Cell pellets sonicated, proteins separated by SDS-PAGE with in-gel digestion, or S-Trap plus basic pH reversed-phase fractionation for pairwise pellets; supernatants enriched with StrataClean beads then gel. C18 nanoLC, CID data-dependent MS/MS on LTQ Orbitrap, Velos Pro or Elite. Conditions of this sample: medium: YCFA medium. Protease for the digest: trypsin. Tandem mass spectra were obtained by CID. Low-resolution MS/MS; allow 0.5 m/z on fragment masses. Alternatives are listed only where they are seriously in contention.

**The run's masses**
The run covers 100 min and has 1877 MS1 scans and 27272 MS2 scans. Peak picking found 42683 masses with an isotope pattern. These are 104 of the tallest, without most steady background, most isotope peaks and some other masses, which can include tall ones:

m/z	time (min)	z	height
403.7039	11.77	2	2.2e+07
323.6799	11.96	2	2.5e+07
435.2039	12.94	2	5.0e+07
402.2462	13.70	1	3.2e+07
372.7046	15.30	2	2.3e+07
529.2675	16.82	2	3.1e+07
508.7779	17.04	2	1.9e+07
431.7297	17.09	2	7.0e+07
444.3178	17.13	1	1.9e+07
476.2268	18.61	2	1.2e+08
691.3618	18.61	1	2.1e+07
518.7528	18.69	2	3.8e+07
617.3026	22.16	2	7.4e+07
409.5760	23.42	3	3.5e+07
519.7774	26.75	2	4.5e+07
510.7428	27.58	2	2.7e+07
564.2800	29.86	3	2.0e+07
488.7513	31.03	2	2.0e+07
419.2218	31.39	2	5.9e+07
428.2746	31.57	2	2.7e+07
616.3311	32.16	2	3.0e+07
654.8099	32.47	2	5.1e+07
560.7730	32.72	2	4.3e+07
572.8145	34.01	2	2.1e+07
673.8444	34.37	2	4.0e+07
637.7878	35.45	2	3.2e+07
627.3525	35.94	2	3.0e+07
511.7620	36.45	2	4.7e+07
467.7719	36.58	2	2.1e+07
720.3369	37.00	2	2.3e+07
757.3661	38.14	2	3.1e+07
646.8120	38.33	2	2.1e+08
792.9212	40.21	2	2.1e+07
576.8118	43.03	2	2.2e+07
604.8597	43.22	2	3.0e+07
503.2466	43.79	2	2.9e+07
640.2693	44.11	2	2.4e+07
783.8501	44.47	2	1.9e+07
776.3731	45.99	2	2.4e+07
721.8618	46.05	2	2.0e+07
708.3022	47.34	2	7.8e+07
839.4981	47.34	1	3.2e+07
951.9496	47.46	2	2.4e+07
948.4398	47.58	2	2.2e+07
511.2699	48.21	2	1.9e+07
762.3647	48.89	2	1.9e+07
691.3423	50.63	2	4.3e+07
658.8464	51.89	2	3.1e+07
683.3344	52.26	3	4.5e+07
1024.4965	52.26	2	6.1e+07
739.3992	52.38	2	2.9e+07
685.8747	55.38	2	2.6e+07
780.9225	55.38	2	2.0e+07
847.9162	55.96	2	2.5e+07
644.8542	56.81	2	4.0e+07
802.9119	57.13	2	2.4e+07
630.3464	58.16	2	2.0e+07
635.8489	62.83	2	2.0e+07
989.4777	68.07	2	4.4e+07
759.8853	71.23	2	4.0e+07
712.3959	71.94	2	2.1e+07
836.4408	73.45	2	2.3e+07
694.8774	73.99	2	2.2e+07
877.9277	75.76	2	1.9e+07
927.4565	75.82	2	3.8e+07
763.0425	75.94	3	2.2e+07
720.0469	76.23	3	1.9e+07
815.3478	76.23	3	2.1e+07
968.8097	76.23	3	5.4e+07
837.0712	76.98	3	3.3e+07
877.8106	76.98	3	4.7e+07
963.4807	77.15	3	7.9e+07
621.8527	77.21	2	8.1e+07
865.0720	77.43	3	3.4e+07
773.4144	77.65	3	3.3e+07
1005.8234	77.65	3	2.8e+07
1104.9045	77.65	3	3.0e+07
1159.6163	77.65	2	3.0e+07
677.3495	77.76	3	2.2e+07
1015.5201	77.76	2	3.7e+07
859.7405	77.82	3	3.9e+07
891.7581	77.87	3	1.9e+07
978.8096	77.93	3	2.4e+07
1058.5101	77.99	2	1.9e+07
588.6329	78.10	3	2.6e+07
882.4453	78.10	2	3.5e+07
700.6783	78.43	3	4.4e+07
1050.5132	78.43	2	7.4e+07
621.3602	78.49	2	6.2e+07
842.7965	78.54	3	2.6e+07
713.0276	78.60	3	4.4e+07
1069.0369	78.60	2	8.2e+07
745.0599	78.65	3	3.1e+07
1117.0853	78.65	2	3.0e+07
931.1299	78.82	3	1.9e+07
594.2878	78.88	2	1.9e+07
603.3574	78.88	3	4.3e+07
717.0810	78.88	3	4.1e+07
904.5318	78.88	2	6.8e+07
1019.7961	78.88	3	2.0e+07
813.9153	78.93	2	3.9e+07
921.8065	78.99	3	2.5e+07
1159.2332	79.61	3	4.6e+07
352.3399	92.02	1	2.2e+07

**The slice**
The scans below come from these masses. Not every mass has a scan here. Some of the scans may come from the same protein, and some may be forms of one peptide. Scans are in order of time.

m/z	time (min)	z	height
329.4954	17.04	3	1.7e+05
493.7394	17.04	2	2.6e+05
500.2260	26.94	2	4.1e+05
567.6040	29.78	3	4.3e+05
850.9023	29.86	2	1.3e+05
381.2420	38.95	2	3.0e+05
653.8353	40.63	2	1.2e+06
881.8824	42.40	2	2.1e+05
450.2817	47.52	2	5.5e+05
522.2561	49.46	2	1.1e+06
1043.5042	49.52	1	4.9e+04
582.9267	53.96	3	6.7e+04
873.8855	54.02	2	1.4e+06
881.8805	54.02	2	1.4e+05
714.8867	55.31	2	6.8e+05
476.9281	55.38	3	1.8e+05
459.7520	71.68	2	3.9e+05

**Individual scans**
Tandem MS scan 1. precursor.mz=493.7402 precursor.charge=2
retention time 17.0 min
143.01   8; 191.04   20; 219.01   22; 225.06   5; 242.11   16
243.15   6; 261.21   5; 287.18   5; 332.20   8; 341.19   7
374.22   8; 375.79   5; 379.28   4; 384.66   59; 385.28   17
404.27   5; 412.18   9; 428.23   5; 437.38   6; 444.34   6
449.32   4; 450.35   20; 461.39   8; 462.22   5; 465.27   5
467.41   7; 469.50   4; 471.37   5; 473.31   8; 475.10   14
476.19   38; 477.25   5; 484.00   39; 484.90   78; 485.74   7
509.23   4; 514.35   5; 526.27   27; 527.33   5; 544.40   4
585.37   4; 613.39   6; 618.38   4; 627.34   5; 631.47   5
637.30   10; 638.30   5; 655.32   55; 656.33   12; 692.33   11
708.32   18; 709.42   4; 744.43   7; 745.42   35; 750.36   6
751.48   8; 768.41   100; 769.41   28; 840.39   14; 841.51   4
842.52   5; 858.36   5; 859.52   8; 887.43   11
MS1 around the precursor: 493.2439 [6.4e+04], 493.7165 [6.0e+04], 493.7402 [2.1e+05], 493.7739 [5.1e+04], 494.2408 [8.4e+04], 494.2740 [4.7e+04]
What each peak is: 191.04 a2+; 219.01 b2+; 332.20 b3+; 341.19 y3+; 384.66 y7++; 412.18 y4+; 450.35 y8++; 484.90 precursor-H2O++; 509.23 y5-NH3+; 526.27 y5+; 527.33 y5+ iso1; 637.30 y6-H2O+; 655.32 y6+; 656.33 y6+ iso1; 750.36 y7-H2O+; 768.41 y7+; 769.41 y7+ iso1; 840.39 b8+; 841.51 b8+ iso1
Rank 1: SMLENAGHK
Posterior probability: 99%
From: UDP-N-acetylmuramoyl-L-alanyl-D-glutamate--2,6-diaminopimelate ligase (murE, A0A1M6EX49, Butyrivibrio fibrisolvens)

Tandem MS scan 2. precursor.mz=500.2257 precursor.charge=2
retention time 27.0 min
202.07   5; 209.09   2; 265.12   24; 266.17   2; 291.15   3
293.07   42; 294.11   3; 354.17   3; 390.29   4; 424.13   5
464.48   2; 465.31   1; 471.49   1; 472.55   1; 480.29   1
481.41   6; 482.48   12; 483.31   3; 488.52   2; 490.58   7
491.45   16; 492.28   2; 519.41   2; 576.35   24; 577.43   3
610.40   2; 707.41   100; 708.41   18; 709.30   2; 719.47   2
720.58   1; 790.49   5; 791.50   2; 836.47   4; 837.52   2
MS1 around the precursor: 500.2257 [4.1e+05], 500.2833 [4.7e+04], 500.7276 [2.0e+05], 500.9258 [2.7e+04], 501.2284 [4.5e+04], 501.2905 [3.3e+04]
What each peak is: 265.12 a2+; 291.15 y3+; 293.07 b2+; 354.17 y7++; 390.29 y4+; 424.13 b3+; 481.41 b4+; 491.45 precursor-H2O++; 576.35 y6+; 577.43 y6+ iso1; 610.40 b5+; 707.41 y7+; 708.41 y7+ iso1; 836.47 y8+; 837.52 y8+ iso1
Rank 1: YEMGEVSGK
Posterior probability: 99%
From: UDP-N-acetylmuramoyl-L-alanyl-D-glutamate--2,6-diaminopimelate ligase (murE, A0A1M6EX49, Butyrivibrio fibrisolvens)

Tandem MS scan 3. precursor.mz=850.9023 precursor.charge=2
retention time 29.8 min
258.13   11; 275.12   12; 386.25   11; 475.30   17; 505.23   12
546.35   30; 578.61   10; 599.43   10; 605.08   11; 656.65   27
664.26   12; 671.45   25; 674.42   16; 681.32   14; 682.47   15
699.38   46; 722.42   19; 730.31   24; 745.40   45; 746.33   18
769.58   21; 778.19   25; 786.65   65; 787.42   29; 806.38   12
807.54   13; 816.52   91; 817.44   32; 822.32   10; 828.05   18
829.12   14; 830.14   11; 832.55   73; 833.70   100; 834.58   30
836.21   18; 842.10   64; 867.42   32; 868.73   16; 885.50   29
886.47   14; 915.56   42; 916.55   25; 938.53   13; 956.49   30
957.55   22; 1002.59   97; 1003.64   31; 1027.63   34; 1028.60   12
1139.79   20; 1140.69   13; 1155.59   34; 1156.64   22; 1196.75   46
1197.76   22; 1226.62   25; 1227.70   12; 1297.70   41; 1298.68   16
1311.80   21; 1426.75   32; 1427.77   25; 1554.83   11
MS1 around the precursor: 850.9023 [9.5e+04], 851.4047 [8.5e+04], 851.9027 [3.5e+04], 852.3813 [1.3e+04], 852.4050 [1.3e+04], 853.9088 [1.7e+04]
What each peak is: 275.12 y2+; 386.25 y3-H2O+; 475.30 y4+; 505.23 b5+; 546.35 y5+; 656.65 y13++; 671.45 a7+; 674.42 y6+; 681.32 b7-H2O+; 682.47 b7-NH3+; 699.38 b7+; 745.40 y7+; 746.33 y7+ iso1; 778.19 b16++ or y15-H2O++; 816.52 y8+; 817.44 y8+ iso1; 842.10 precursor-H2O++; 867.42 b9-H2O+; 885.50 b9+; 886.47 b9+ iso1; 915.56 y9+; 916.55 y9+ iso1; 938.53 b10-H2O+; 956.49 b10+; 957.55 b10+ iso1; 1002.59 y10+; 1003.64 y10+ iso1; 1027.63 b11+; 1028.60 b11+ iso1; 1139.79 y11+; 1140.69 y11+ iso1; 1155.59 b12+; 1156.64 b12+ iso1; 1196.75 y12+; 1197.76 y12+ iso1; 1226.62 b13+; 1227.70 b13+ iso1; 1297.70 b14+; 1298.68 b14+ iso1; 1311.80 y13+; 1426.75 b15+; 1427.77 b15+ iso1; 1554.83 b16+
Rank 1: GANFDGHSVAAQAAEQK
Posterior probability: 99%
From: UDP-N-acetylmuramoyl-L-alanyl-D-glutamate--2,6-diaminopimelate ligase (murE, A0A1M6EX49, Butyrivibrio fibrisolvens)

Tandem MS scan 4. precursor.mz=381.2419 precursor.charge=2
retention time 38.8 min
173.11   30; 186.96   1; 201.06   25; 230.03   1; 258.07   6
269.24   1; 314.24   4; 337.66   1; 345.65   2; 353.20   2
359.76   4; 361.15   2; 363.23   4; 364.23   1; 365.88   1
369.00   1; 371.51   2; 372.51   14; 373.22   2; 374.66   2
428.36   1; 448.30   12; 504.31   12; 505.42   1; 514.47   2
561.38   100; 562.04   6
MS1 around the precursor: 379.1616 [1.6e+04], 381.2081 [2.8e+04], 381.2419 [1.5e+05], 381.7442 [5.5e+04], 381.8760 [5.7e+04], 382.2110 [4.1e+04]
What each peak is: 173.11 a2+; 201.06 b2+; 314.24 b3+; 372.51 precursor-H2O++; 448.30 y4+; 561.38 y5+
Rank 1: SLLSTLK
Posterior probability: 70%
From: UDP-N-acetylmuramoyl-L-alanyl-D-glutamate--2,6-diaminopimelate ligase (murE, A0A1M6EX49, Butyrivibrio fibrisolvens), if the peptide is right

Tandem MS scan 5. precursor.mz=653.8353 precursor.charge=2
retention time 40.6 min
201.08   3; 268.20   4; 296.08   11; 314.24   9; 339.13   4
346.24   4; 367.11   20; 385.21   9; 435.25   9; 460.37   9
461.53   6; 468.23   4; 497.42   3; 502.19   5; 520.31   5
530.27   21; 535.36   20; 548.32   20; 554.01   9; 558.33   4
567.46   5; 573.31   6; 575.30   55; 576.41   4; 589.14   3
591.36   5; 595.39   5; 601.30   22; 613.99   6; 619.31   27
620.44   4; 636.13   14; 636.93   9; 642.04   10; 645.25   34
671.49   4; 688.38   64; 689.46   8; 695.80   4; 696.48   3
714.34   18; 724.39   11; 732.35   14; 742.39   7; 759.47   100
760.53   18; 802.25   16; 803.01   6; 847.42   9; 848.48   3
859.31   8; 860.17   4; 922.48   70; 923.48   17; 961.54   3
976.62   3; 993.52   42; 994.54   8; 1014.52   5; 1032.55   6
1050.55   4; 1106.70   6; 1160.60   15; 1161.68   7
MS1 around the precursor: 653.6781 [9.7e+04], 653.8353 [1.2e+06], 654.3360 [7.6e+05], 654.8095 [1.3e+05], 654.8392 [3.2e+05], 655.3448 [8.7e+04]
What each peak is: 201.08 b2+; 296.08 b3-H2O+; 314.24 b3+; 346.24 y3+; 367.11 b4-H2O+; 385.21 b4+; 460.37 y4+; 497.42 y9++; 520.31 a5+; 530.27 b5-H2O+; 548.32 b5+; 554.01 y10++; 558.33 y5-NH3+; 575.30 y5+; 576.41 y5+ iso1; 591.36 a6+; 601.30 b6-H2O+; 619.31 b6+; 620.44 b6+ iso1; 645.25 precursor-H2O++; 688.38 y6+; 689.46 y6+ iso1; 714.34 b7-H2O+; 732.35 b7+; 742.39 y7-NH3+; 759.47 y7+; 760.53 y7+ iso1; 847.42 b8+; 848.48 b8+ iso1; 922.48 y8+; 923.48 y8+ iso1; 961.54 b9+; 993.52 y9+; 994.54 y9+ iso1; 1014.52 b10-H2O+; 1032.55 b10+; 1106.70 y10+; 1160.60 b11+; 1161.68 b11+ iso1
Rank 1: EAIAYAIDNAQK
Posterior probability: 99%
From: UDP-N-acetylmuramoyl-L-alanyl-D-glutamate--2,6-diaminopimelate ligase (murE, A0A1M6EX49, Butyrivibrio fibrisolvens)

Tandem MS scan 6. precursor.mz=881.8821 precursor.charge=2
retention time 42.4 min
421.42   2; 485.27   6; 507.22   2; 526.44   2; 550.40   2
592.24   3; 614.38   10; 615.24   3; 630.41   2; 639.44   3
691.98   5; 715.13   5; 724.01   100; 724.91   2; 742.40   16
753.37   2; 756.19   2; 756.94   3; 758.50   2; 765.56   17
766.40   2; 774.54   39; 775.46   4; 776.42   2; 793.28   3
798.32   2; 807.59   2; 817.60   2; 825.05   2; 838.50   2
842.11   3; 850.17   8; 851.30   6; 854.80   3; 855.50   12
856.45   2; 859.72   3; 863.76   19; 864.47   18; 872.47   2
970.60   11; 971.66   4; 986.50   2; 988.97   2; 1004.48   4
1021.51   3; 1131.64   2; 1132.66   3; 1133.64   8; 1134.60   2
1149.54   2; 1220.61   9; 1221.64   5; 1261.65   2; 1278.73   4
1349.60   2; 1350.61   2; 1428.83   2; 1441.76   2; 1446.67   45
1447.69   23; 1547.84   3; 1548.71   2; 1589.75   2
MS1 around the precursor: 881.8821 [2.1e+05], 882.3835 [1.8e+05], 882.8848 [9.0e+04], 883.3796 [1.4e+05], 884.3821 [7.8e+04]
What each peak is: 485.27 y3+; 614.38 y4+; 615.24 y4+ iso1; 630.41 b6+; 724.01 y11++; 742.40 y5+; 765.56 y12-H2O++; 774.54 y12++; 793.28 b7+; 838.50 y6-NH3+; 855.50 y6+; 856.45 y6+ iso1; 970.60 y7+; 971.66 y7+ iso1; 1004.48 b9-NH3+; 1021.51 b9+; 1132.66 b10-NH3+; 1133.64 y8+; 1134.60 y8+ iso1; 1220.61 y9+; 1221.64 y9+ iso1; 1261.65 b11-NH3+; 1278.73 b11+; 1441.76 b12+; 1446.67 y11+; 1447.69 y11+ iso1; 1547.84 y12+; 1548.71 y12+ iso1
Rank 1: NTTPESYDLQEYM(ox)R
Posterior probability: 99%
From: UDP-N-acetylmuramoyl-L-alanyl-D-glutamate--2,6-diaminopimelate ligase (murE, A0A1M6EX49, Butyrivibrio fibrisolvens)

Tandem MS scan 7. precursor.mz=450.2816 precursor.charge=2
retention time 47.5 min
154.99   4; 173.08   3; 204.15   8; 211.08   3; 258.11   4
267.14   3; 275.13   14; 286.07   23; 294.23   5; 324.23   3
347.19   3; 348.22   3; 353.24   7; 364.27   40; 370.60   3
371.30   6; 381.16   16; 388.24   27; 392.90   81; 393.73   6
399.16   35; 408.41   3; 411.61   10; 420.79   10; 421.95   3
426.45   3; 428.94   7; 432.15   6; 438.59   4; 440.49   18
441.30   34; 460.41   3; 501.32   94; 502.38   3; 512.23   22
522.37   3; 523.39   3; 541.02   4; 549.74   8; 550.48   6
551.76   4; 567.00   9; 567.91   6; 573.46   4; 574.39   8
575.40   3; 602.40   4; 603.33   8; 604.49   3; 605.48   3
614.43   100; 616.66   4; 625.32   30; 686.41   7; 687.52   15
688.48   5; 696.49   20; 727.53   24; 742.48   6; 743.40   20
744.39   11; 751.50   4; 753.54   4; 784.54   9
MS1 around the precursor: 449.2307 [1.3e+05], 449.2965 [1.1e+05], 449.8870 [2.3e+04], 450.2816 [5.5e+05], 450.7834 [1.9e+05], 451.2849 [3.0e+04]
What each peak is: 154.99 b2-H2O+; 173.08 b2+; 204.15 y2+; 275.13 y3+; 286.07 b3+; 364.27 y7++; 381.16 b4-H2O+; 388.24 y4+; 399.16 b4+; 441.30 precursor-H2O++; 501.32 y5+; 502.38 y5+ iso1; 512.23 b5+; 614.43 y6+; 625.32 b6+; 696.49 b7+; 727.53 y7+; 753.54 b8+
Rank 1: GDIIILAGK
Posterior probability: 98%
From: UDP-N-acetylmuramoyl-L-alanyl-D-glutamate--2,6-diaminopimelate ligase (murE, A0A1M6EX49, Butyrivibrio fibrisolvens)

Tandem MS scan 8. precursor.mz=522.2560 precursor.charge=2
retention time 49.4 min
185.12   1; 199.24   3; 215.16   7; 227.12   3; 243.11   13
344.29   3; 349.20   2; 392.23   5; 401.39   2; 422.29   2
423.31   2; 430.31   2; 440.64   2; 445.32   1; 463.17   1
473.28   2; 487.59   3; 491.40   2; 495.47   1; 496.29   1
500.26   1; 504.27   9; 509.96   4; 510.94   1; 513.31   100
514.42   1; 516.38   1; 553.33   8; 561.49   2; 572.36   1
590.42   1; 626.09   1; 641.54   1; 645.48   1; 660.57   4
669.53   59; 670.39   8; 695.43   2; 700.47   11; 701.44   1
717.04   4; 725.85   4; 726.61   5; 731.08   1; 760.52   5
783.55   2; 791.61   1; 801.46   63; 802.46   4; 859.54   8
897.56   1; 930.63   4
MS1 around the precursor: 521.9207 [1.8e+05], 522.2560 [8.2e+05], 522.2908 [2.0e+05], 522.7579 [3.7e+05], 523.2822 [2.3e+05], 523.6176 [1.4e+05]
What each peak is: 215.16 a2+; 243.11 b2+; 344.29 b3+; 349.20 y3+; 401.39 y7++; 473.28 b4-H2O+; 491.40 b4+; 513.31 precursor-H2O++; 553.33 y5+; 695.43 b6+; 700.47 y6+; 701.44 y6+ iso1; 783.55 y7-H2O+; 801.46 y7+; 802.46 y7+ iso1; 930.63 y8+
Rank 1: LETFGFSDK
Posterior probability: 99%
From: UDP-N-acetylmuramoyl-L-alanyl-D-glutamate--2,6-diaminopimelate ligase (murE, A0A1M6EX49, Butyrivibrio fibrisolvens)

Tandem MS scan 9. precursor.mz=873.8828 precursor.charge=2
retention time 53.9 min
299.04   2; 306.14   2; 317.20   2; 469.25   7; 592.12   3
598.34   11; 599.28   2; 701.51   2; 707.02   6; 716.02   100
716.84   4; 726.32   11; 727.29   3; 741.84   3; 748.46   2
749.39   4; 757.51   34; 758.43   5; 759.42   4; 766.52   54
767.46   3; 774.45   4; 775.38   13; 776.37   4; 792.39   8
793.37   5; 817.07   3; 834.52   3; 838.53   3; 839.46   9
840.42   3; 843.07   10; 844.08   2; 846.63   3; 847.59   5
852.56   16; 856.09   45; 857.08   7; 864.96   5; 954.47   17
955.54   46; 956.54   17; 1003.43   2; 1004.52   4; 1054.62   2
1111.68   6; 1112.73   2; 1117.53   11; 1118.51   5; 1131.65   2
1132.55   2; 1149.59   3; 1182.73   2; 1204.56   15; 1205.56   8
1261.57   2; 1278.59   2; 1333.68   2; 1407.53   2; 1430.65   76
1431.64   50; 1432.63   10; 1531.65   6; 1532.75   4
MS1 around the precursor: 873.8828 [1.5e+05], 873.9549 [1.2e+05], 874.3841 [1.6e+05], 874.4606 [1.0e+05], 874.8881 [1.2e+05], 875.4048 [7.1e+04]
Compared with scan 6, this peptide measures about 16.00 Da lighter. Recurring here: that scan's b7+ and b11+. Shifted by that mass: scan 6's y3+ to 469.25, y4+ to 598.34, y5+ to 726.32, y6+ to 839.46, y7+ to 954.47.
What each peak is: 299.04 b3-H2O+; 306.14 y2+; 317.20 b3+; 469.25 y3+; 598.34 y4+; 599.28 y4+ iso1; 716.02 y11++; 726.32 y5+; 727.29 y5+ iso1; 757.51 y12-H2O++; 766.52 y12++; 775.38 b7-H2O+; 793.37 b7+; 817.07 y13++; 839.46 y6+; 840.42 y6+ iso1; 864.96 precursor-H2O++; 954.47 y7+; 1003.43 b9-H2O+; 1004.52 b9-NH3+; 1117.53 y8+; 1118.51 y8+ iso1; 1132.55 b10-NH3+; 1149.59 b10+; 1204.56 y9+; 1205.56 y9+ iso1; 1261.57 b11-NH3+; 1278.59 b11+; 1333.68 y10+; 1430.65 y11+; 1431.64 y11+ iso1; 1531.65 y12+; 1532.75 y12+ iso1
Rank 1: NTTPESYDLQEYMR
Posterior probability: 99%
From: UDP-N-acetylmuramoyl-L-alanyl-D-glutamate--2,6-diaminopimelate ligase (murE, A0A1M6EX49, Butyrivibrio fibrisolvens)

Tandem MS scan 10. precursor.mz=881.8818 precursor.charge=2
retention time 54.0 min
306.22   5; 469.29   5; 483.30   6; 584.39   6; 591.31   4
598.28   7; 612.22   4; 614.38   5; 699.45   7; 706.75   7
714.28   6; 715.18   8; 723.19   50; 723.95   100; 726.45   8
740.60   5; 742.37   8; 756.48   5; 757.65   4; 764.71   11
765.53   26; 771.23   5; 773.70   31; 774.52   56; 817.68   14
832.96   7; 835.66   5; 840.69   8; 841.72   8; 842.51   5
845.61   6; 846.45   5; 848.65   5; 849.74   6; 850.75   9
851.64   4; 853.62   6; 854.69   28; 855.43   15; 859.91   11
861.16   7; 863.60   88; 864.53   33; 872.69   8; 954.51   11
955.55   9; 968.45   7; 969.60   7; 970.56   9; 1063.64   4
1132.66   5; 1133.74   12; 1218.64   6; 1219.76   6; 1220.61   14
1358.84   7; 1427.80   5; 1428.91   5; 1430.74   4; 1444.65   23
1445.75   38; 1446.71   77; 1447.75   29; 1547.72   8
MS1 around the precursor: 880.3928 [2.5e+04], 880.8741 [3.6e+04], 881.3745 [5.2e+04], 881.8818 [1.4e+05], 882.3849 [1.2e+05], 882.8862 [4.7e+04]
Same precursor as scan 6, but 12 min later. Recurring here: scan 6's y6+, y7+, y8+, y9+, y11+, y11++, y12+ and y12++.
What each peak is: 612.22 b6-H2O+; 614.38 y4+; 723.95 y11++; 742.37 y5+; 765.53 y12-H2O++; 774.52 y12++; 855.43 y6+; 970.56 y7+; 1132.66 b10-NH3+; 1133.74 y8+; 1220.61 y9+; 1446.71 y11+; 1447.75 y11+ iso1; 1547.72 y12+
Rank 1: NTTPESYDLQEYM(ox)R
Posterior probability: 99%
From: UDP-N-acetylmuramoyl-L-alanyl-D-glutamate--2,6-diaminopimelate ligase (murE, A0A1M6EX49, Butyrivibrio fibrisolvens)

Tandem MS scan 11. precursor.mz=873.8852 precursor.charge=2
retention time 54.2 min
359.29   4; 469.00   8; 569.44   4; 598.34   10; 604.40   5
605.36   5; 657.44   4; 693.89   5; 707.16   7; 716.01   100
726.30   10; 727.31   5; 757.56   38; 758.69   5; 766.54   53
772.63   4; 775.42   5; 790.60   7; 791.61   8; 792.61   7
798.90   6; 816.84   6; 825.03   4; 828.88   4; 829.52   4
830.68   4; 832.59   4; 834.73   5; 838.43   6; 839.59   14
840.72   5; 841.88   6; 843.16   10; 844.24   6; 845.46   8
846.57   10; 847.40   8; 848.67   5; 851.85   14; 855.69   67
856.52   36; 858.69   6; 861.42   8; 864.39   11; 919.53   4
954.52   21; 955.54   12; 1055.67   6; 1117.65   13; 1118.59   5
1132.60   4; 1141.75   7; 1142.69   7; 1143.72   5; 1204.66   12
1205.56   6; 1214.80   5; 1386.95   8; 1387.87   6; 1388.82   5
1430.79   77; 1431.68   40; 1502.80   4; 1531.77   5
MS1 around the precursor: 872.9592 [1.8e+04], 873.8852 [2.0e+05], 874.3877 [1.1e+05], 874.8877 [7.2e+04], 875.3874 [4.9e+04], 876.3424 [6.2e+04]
The same precursor as scan 9 and at about the same time. The peaks in common include scan 9's y6+, y7+, y8+, y9+, y11+, y11++, y12+ and y12++.
What each peak is: 598.34 y4+; 716.01 y11++; 726.30 y5+; 727.31 y5+ iso1; 757.56 y12-H2O++; 766.54 y12++; 775.42 b7-H2O+; 839.59 y6+; 840.72 y6+ iso1; 954.52 y7+; 955.54 y7+ iso1; 1117.65 y8+; 1118.59 y8+ iso1; 1132.60 b10-NH3+; 1204.66 y9+; 1205.56 y9+ iso1; 1430.79 y11+; 1431.68 y11+ iso1; 1531.77 y12+
Rank 1: NTTPESYDLQEYMR
Posterior probability: 99%
From: UDP-N-acetylmuramoyl-L-alanyl-D-glutamate--2,6-diaminopimelate ligase (murE, A0A1M6EX49, Butyrivibrio fibrisolvens)

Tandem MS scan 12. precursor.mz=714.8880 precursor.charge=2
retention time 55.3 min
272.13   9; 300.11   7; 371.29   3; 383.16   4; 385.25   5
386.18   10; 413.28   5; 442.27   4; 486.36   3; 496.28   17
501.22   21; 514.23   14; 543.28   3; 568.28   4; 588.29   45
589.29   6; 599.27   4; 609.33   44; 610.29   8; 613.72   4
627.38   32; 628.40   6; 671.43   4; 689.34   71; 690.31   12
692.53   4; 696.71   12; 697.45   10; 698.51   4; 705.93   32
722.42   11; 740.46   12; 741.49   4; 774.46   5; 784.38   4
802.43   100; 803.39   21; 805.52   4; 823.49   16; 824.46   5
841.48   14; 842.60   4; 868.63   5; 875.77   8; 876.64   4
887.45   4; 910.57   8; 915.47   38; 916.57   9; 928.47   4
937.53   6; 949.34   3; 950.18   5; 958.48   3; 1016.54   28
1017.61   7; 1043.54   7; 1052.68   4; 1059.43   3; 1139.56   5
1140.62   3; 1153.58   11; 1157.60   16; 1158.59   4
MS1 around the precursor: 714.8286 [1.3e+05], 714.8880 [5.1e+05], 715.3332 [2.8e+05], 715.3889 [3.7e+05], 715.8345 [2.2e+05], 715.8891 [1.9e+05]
What each peak is: 272.13 y2+ or a3+; 300.11 b3+; 385.25 a4+; 386.18 y3+; 413.28 b4+; 486.36 a5+; 496.28 b5-H2O+; 501.22 y4+; 514.23 b5+; 588.29 y5+; 589.29 y5+ iso1; 609.33 b6-H2O+; 610.29 b6-H2O+ iso1; 627.38 b6+; 628.40 b6+ iso1; 689.34 y6+; 690.31 y6+ iso1; 705.93 precursor-H2O++; 722.42 b7-H2O+; 740.46 b7+; 741.49 b7+ iso1; 784.38 y7-H2O+; 802.43 y7+; 803.39 y7+ iso1; 823.49 b8-H2O+; 824.46 b8-H2O+ iso1; 841.48 b8+; 842.60 b8+ iso1; 910.57 b9-H2O+; 915.47 y8+; 916.57 y8+ iso1; 928.47 b9+; 1016.54 y9+; 1017.61 y9+ iso1; 1043.54 b10+; 1139.56 b11-H2O+; 1157.60 b11+; 1158.59 b11+ iso1
Rank 1: LADLTIITSDNPR
Posterior probability: 99%
From: UDP-N-acetylmuramoyl-L-alanyl-D-glutamate--2,6-diaminopimelate ligase (murE, A0A1M6EX49, Butyrivibrio fibrisolvens)

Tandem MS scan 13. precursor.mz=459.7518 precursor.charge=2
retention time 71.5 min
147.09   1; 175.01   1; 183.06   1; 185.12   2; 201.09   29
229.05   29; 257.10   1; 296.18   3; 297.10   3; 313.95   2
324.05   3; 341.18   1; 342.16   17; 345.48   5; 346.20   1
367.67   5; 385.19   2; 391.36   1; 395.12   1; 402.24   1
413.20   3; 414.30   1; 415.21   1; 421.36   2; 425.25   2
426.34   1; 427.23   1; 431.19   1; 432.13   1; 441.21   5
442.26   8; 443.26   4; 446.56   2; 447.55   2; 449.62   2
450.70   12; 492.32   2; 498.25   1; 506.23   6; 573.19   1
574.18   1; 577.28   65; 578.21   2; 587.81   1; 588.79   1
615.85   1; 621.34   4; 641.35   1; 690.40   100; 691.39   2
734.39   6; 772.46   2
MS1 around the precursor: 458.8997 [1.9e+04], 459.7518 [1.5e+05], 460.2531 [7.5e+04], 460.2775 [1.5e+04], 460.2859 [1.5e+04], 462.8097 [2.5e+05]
What each peak is: 201.09 a2+; 229.05 b2+; 324.05 b3-H2O+; 342.16 b3+; 413.20 b4+; 414.30 b4+ iso1; 450.70 precursor-H2O++; 506.23 y4+; 577.28 y5+; 578.21 y5+ iso1; 690.40 y6+; 691.39 y6+ iso1
Rank 1: DLIADIMK
Posterior probability: 99%
From: UDP-N-acetylmuramoyl-L-alanyl-D-glutamate--2,6-diaminopimelate ligase (murE, A0A1M6EX49, Butyrivibrio fibrisolvens)

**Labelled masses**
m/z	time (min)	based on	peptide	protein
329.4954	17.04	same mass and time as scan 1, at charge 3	SMLENAGHK	murE
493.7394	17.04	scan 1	SMLENAGHK	murE
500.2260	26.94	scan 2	YEMGEVSGK	murE
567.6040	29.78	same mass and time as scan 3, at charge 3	GANFDGHSVAAQAAEQK	murE
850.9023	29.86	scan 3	GANFDGHSVAAQAAEQK	murE
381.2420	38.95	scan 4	SLLSTLK (uncertain)	murE, if the peptide is right
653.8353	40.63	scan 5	EAIAYAIDNAQK	murE
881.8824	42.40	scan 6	NTTPESYDLQEYM(ox)R	murE
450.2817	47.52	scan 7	GDIIILAGK	murE
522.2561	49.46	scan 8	LETFGFSDK	murE
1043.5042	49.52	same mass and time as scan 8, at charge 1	LETFGFSDK	murE
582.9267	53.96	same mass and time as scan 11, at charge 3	NTTPESYDLQEYMR	murE
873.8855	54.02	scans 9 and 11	NTTPESYDLQEYMR	murE
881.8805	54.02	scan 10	NTTPESYDLQEYM(ox)R	murE
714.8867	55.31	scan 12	LADLTIITSDNPR	murE
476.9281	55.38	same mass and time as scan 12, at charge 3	LADLTIITSDNPR	murE
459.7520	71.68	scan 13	DLIADIMK	murE

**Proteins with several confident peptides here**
- Scans 1, 2, 3, 5, 6, 7, 8, 9, 10, 11, 12 and 13: 9 peptides of UDP-N-acetylmuramoyl-L-alanyl-D-glutamate--2,6-diaminopimelate ligase (murE, A0A1M6EX49, Butyrivibrio fibrisolvens). These scans cover residues 51-67, 132-140, 160-173, 260-268, 395-416, 446-466 and 485-492 of its 495 residues. Scan 4 may belong here too.